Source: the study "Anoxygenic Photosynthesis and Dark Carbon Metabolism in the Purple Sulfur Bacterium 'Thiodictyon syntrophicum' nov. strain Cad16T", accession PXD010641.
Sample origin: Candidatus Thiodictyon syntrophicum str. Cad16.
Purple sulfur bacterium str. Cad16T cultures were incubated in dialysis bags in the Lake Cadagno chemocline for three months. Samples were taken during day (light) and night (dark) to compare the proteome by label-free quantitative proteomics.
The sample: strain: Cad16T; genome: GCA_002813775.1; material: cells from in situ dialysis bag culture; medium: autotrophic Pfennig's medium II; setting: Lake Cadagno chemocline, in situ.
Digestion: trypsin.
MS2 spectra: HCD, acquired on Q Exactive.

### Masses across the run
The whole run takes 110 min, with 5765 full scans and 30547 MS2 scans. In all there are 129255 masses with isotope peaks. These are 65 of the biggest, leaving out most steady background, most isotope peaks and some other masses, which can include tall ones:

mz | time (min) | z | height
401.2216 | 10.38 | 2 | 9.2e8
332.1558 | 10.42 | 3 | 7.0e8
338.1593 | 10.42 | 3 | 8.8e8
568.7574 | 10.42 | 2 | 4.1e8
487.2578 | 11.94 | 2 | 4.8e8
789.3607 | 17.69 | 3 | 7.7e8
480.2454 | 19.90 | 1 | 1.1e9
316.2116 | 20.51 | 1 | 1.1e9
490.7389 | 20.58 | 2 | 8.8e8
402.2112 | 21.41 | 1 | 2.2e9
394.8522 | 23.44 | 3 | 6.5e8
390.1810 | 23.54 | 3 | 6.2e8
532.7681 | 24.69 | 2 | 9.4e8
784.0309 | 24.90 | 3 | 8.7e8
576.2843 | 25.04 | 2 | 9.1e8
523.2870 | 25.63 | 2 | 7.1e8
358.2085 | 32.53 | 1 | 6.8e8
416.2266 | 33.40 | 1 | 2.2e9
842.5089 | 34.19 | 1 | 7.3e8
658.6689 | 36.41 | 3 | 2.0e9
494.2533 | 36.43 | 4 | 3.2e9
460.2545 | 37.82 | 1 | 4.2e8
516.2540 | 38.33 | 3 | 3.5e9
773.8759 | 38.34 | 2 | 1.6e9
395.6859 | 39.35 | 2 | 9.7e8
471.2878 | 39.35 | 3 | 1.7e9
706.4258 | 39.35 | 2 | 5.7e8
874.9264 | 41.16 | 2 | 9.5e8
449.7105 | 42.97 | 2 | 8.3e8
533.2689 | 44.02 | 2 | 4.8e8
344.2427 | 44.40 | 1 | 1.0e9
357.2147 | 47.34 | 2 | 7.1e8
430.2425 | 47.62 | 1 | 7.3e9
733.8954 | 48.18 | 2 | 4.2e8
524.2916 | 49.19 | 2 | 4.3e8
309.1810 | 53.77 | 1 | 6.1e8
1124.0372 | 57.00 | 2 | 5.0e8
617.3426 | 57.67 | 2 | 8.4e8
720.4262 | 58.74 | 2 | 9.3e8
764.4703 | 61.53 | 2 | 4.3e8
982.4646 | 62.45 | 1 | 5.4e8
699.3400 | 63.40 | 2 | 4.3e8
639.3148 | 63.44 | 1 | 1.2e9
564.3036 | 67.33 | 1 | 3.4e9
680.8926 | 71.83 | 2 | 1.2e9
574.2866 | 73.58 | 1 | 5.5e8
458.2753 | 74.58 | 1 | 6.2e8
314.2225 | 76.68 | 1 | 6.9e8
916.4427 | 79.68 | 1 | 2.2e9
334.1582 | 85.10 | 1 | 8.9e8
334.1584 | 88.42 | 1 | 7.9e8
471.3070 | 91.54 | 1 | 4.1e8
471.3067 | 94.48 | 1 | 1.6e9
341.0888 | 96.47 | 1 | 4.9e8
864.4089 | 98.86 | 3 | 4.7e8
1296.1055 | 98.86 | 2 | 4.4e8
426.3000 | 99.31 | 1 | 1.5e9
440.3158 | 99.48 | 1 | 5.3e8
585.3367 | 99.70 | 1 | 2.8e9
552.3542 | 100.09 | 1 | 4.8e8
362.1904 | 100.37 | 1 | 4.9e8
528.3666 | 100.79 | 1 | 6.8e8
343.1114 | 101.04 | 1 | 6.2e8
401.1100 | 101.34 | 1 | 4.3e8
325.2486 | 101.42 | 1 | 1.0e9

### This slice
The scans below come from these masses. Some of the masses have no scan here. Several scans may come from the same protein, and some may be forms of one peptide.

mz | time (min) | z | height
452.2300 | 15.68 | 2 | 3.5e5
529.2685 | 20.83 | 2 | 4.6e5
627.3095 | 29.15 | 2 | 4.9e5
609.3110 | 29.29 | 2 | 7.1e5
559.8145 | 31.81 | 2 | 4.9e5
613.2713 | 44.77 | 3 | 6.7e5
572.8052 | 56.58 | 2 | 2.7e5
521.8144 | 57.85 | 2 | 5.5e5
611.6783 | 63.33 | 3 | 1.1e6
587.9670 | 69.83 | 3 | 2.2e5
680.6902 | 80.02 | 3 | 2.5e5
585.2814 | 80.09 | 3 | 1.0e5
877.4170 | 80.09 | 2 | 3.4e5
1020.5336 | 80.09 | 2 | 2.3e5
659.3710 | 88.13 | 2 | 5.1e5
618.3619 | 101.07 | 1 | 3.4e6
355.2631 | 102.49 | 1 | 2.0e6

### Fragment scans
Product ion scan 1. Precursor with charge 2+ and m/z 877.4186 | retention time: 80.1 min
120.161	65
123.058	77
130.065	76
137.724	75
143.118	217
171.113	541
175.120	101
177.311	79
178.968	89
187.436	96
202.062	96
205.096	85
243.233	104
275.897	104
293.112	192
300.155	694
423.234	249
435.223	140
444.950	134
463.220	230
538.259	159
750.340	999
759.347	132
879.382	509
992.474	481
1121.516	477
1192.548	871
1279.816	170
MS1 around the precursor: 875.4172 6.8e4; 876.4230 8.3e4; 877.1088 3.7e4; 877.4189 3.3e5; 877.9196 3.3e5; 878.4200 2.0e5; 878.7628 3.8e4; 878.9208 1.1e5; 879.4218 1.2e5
Candidates, best first:
  GLEYVAEIEPDDFTR: 0.99
Matched peaks: 175.12 -> y1, 423.23 -> y3, 538.26 -> y4, 750.34 -> y6, 879.38 -> y7, 992.47 -> y8, 1121.52 -> y9, 1192.55 -> y10, 171.11 -> b2, 300.16 -> b3, 463.22 -> b4, 143.12 -> a2, 435.22 -> a4, 293.11 -> internal EY

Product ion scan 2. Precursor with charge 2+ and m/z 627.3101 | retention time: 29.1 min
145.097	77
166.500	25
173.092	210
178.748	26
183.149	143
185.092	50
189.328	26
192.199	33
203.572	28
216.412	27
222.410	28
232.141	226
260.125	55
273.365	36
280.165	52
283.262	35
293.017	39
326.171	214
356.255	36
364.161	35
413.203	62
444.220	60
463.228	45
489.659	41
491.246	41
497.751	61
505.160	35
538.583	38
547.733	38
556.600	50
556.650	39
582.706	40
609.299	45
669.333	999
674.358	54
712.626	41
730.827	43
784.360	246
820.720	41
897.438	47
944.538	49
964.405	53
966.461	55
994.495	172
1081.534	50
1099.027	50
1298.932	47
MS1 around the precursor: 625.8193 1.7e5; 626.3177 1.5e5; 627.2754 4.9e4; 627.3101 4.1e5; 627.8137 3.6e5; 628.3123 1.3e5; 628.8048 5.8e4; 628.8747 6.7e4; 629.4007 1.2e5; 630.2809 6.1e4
Candidates, best first:
  TASPIDPQPDGR: 0.99
Matched peaks: 232.14 -> y2, 444.22 -> y4, 669.33 -> y6, 784.36 -> y7, 897.44 -> y8, 994.50 -> y9, 497.75 -> y9^2, 1081.53 -> y10, 173.09 -> b2, 260.13 -> b3, 145.10 -> a2, 185.09 -> internal SP, 326.17 -> internal PID, 413.20 -> internal SPID

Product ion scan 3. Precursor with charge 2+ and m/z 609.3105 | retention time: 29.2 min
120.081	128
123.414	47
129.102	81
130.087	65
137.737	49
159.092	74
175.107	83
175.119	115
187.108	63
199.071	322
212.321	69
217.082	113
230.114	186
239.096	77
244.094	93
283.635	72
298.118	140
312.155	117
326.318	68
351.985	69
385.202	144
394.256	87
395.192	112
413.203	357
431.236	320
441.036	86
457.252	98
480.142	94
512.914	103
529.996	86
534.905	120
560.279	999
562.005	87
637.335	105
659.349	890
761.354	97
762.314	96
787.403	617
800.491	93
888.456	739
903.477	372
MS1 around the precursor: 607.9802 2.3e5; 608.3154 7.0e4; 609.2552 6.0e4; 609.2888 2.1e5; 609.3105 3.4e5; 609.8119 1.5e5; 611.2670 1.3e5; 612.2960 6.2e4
Candidates, best first:
  ESLTQVEAANR: 0.99
Matched peaks: 175.12 -> y1, 431.24 -> y4, 560.28 -> y5, 659.35 -> y6, 787.40 -> y7, 888.46 -> y8, 217.08 -> b2, 385.20 -> y7-18^2, 199.07 -> b2-18, 312.16 -> b3-18, 413.20 -> b4-18, 230.11 -> internal TQ

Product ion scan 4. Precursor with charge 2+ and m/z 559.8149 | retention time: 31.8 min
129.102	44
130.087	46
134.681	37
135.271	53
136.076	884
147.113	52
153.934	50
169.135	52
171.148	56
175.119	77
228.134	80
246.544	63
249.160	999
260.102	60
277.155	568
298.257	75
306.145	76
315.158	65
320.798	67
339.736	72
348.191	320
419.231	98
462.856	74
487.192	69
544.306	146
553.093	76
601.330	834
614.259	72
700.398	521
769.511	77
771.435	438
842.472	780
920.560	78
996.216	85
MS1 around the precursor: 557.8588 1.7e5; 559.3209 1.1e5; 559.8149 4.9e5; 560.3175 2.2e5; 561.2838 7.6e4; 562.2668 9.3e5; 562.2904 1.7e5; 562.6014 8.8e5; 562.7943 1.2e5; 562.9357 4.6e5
Candidates, best first:
  LYAAVGPSAAAK: 0.99
Matched peaks: 147.11 -> y1, 544.31 -> y6, 601.33 -> y7, 700.40 -> y8, 771.44 -> y9, 842.47 -> y10, 277.16 -> b2, 348.19 -> b3, 419.23 -> b4, 129.10 -> y1-18, 130.09 -> y1-17, 249.16 -> a2, 228.13 -> internal AVG, 306.15 -> internal YAA, 136.08 -> immonium Y

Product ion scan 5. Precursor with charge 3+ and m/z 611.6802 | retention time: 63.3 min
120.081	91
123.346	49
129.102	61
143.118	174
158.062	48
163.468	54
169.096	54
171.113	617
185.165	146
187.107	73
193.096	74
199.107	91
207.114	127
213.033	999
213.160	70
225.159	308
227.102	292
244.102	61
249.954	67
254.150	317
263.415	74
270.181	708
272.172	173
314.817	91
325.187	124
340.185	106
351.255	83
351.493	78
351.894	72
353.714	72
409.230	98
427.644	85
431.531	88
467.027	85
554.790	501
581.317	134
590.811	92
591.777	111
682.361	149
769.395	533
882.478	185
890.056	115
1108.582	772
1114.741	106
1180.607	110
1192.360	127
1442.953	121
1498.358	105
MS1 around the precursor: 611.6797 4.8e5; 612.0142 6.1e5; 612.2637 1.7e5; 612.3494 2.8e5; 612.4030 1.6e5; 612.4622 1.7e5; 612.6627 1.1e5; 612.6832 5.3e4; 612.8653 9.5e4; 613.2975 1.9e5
Candidates, best first:
  VAVLGLTAPELSTATHPR: 0.99
Matched peaks: 272.17 -> y2, 409.23 -> y3, 581.32 -> y5, 682.36 -> y6, 769.40 -> y7, 882.48 -> y8, 1108.58 -> y10, 554.79 -> y10^2, 171.11 -> b2, 270.18 -> b3, 143.12 -> a2, 169.10 -> internal AP, 185.17 -> internal VL-28, 199.11 -> internal PE-28, 213.16 -> internal VL, 227.10 -> internal PE, 340.19 -> internal PEL

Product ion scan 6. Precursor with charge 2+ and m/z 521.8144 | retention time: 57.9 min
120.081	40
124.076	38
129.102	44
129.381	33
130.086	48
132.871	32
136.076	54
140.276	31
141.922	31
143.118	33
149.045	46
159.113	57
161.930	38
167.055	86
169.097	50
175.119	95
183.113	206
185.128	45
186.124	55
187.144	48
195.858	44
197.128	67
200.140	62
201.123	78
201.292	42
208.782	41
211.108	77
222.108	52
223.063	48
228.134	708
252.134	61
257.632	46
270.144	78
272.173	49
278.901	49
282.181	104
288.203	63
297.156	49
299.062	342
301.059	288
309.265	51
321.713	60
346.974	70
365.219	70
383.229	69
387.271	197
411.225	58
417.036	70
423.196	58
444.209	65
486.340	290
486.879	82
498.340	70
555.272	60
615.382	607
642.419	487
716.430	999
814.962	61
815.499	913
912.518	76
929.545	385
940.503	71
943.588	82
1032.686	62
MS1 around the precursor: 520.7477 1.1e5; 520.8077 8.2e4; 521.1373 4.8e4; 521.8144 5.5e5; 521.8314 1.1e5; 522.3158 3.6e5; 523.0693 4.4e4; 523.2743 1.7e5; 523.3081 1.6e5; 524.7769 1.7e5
Candidates, best first:
  INVTEVVLR: 0.99
Matched peaks: 175.12 -> y1, 288.20 -> y2, 387.27 -> y3, 486.34 -> y4, 615.38 -> y5, 716.43 -> y6, 815.50 -> y7, 929.55 -> y8, 228.13 -> b2, 912.52 -> y8-17, 211.11 -> b2-17, 411.23 -> b4-17, 200.14 -> a2, 183.11 -> internal VT-18, 201.12 -> internal VT, 444.21 -> internal NVTE

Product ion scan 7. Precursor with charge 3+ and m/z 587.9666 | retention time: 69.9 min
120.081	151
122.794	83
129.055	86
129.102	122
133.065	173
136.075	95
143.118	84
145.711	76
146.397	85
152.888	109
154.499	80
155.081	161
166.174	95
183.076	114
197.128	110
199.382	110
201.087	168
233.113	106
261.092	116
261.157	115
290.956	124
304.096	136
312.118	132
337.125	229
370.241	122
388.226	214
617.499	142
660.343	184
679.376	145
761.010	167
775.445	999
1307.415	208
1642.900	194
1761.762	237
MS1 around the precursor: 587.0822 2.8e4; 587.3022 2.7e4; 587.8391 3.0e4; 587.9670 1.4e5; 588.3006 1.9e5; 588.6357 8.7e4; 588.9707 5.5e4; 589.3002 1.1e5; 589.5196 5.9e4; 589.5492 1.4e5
Candidates, best first:
  EAEIAAMGDVPDFIRK: 0.60
Matched peaks: 775.45 -> y6, 388.23 -> y6^2, 660.34 -> y12^2, 201.09 -> b2, 129.10 -> y1-18, 183.08 -> b2-18, 312.12 -> b3-18, 304.10 -> internal MGD, 120.08 -> immonium F

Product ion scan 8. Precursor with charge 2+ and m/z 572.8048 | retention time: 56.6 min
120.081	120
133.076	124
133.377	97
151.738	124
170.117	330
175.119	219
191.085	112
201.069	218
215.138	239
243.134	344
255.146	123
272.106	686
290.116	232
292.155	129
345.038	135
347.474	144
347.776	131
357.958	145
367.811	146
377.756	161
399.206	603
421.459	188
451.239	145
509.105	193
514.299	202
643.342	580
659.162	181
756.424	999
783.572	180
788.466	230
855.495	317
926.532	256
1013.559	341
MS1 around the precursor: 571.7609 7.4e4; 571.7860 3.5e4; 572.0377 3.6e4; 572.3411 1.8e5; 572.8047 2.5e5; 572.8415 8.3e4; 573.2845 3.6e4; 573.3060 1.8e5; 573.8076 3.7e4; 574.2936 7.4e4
Candidates, best first:
  MSAVLEEIPR: 0.99
Matched peaks: 175.12 -> y1, 514.30 -> y4, 643.34 -> y5, 756.42 -> y6, 855.50 -> y7, 926.53 -> y8, 1013.56 -> y9, 290.12 -> b3, 255.15 -> y2-17, 201.07 -> b2-18, 272.11 -> b3-18, 191.09 -> a2, 215.14 -> internal LE-28, 243.13 -> internal LE

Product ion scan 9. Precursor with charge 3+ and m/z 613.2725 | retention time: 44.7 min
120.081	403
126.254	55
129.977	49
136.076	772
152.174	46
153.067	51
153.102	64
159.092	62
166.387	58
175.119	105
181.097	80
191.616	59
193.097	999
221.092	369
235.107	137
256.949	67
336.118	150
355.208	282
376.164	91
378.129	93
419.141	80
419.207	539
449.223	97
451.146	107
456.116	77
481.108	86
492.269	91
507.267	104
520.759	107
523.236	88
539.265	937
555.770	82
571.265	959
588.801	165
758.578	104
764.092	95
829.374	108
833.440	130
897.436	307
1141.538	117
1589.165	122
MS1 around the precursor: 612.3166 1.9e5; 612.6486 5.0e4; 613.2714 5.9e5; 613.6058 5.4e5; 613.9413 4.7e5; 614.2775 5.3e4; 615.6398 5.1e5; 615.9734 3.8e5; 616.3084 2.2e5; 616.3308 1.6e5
Candidates, best first: unknown

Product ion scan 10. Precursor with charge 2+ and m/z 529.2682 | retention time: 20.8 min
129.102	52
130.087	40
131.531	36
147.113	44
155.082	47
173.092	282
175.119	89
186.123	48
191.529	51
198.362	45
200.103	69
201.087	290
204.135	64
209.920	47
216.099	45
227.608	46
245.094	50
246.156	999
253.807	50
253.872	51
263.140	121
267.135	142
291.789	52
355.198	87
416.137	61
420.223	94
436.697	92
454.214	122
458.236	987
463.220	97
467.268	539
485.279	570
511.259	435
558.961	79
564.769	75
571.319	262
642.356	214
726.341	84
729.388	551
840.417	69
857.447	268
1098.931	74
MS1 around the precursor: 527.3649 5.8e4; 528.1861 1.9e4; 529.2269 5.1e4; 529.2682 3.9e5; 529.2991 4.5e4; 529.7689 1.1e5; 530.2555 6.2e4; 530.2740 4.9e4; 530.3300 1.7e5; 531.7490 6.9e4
Candidates, best first:
  AEQSAIPDAR: 0.99
Matched peaks: 175.12 -> y1, 246.16 -> y2, 458.24 -> y4, 571.32 -> y5, 642.36 -> y6, 729.39 -> y7, 857.45 -> y8, 201.09 -> b2, 840.42 -> y8-17, 420.22 -> y8-18^2, 173.09 -> a2, 216.10 -> internal QS

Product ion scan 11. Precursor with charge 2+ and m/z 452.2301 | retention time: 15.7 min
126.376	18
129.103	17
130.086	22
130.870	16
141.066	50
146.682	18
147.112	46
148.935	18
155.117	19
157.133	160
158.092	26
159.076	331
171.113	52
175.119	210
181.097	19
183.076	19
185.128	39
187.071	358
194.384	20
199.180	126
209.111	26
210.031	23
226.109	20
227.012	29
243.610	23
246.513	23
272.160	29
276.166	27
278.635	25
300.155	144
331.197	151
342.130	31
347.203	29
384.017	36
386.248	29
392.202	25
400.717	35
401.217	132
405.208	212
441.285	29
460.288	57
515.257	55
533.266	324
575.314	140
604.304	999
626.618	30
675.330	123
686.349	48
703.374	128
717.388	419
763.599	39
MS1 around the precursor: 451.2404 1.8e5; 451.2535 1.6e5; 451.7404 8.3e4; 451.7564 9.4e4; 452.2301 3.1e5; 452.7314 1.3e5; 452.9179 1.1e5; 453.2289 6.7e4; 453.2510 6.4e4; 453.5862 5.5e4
Candidates, best first:
  DALAQTER: 0.99
Matched peaks: 175.12 -> y1, 405.21 -> y3, 533.27 -> y4, 604.30 -> y5, 717.39 -> y6, 187.07 -> b2, 300.16 -> b3, 158.09 -> y1-17, 515.26 -> y4-18, 159.08 -> a2, 272.16 -> a3, 157.13 -> internal AL-28, 185.13 -> internal AL

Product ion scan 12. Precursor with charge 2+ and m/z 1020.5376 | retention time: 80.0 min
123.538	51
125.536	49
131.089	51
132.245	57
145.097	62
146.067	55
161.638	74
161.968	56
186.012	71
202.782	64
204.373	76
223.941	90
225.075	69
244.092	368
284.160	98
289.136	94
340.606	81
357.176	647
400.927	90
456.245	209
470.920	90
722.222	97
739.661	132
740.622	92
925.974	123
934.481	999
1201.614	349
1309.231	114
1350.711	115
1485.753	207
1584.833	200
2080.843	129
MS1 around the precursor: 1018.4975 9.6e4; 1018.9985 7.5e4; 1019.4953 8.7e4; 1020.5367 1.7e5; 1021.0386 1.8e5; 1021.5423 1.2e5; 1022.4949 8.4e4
Candidates, best first:
  NELVVGNLSGEQLQAALER: 0.90
Matched peaks: 1201.61 -> y11, 1485.75 -> y14, 1584.83 -> y15, 244.09 -> b2, 357.18 -> b3, 456.25 -> b4

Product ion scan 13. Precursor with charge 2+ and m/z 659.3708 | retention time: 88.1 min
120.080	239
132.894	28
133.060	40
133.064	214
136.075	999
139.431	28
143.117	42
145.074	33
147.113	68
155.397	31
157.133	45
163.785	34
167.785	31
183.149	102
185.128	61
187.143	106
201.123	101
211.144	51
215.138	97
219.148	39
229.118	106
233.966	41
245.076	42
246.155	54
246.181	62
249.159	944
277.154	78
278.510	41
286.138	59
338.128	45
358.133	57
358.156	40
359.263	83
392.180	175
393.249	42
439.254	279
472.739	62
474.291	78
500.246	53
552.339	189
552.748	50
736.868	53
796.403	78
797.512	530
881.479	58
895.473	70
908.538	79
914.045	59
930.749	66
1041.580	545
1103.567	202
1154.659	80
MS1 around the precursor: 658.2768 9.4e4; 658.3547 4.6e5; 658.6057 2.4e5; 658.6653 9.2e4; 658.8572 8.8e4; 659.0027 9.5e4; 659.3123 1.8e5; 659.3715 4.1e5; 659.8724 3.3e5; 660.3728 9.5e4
Candidates, best first:
  YLDEPILDLVK: 0.99
Matched peaks: 147.11 -> y1, 246.18 -> y2, 359.26 -> y3, 474.29 -> y4, 797.51 -> y7, 1041.58 -> y9, 1154.66 -> y10, 277.15 -> b2, 392.18 -> b3, 908.54 -> y8-18, 249.16 -> a2, 183.15 -> internal PI-28, 201.12 -> internal LD-28, 211.14 -> internal PI, 229.12 -> internal LD, 245.08 -> internal DE, 439.25 -> internal PILD, 552.34 -> internal PILDL, 136.08 -> immonium Y

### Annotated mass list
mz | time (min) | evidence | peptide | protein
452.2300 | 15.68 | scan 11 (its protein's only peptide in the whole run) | DALAQTER | Lysozyme inhibitor LprI-like N-terminal domain-containing protein (A0A2K8U9L9) (rests on one peptide)
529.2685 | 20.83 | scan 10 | AEQSAIPDAR | Multifunctional 2',3'-cyclic-nucleotide 2'-phosphodiesterase/5'-nucleotidase/3'-nucleotidase (A0A2K8UF14)
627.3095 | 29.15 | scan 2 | TASPIDPQPDGR | Multifunctional 2',3'-cyclic-nucleotide 2'-phosphodiesterase/5'-nucleotidase/3'-nucleotidase (A0A2K8UF14)
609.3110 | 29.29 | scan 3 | ESLTQVEAANR | histidine kinase (A0A2K8U2D5)
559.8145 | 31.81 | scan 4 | LYAAVGPSAAAK | histidine kinase (A0A2K8U2D5)
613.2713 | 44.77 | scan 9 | not assigned | -
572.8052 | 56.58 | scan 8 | MSAVLEEIPR | Oxaloacetate decarboxylase subunit alpha (A0A2K8UBM7)
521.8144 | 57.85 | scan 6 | INVTEVVLR | Oxaloacetate decarboxylase subunit alpha (A0A2K8UBM7)
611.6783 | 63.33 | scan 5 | VAVLGLTAPELSTATHPR | Multifunctional 2',3'-cyclic-nucleotide 2'-phosphodiesterase/5'-nucleotidase/3'-nucleotidase (A0A2K8UF14)
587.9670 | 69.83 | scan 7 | EAEIAAMGDVPDFIRK (uncertain) | ATPase (A0A2K8U859), if the peptide is right
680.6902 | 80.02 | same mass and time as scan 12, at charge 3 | NELVVGNLSGEQLQAALER | Multifunctional 2',3'-cyclic-nucleotide 2'-phosphodiesterase/5'-nucleotidase/3'-nucleotidase (A0A2K8UF14)
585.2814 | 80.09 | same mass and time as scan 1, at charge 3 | GLEYVAEIEPDDFTR | ATPase (A0A2K8U859)
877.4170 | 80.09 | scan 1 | GLEYVAEIEPDDFTR | ATPase (A0A2K8U859)
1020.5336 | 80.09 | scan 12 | NELVVGNLSGEQLQAALER | Multifunctional 2',3'-cyclic-nucleotide 2'-phosphodiesterase/5'-nucleotidase/3'-nucleotidase (A0A2K8UF14)
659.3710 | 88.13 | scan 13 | YLDEPILDLVK | ATPase (A0A2K8U859)
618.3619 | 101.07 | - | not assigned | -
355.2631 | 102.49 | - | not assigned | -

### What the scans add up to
- Scans 1 and 13: 2 peptides of ATPase (THSYN_12800, A0A2K8U859, Candidatus Thiodictyon). These scans cover residues 51-61 and 216-230 of its 288 residues. Scan 7 may belong here too.
- Scans 2, 5, 10 and 12: 4 peptides of Multifunctional 2',3'-cyclic-nucleotide 2'-phosphodiesterase/5'-nucleotidase/3'-nucleotidase (THSYN_26690, A0A2K8UF14, Candidatus Thiodictyon). These scans cover residues 176-193, 393-411, 496-507 and 515-524 of its 531 residues.
- Scans 3 and 4: 2 peptides of histidine kinase (THSYN_01425, A0A2K8U2D5, Candidatus Thiodictyon). These scans cover residues 180-190 and 274-285 of its 431 residues.
- Scans 6 and 8: 2 peptides of Oxaloacetate decarboxylase subunit alpha (THSYN_19975, A0A2K8UBM7, Candidatus Thiodictyon). These scans cover residues 4-12 and 317-326 of its 607 residues.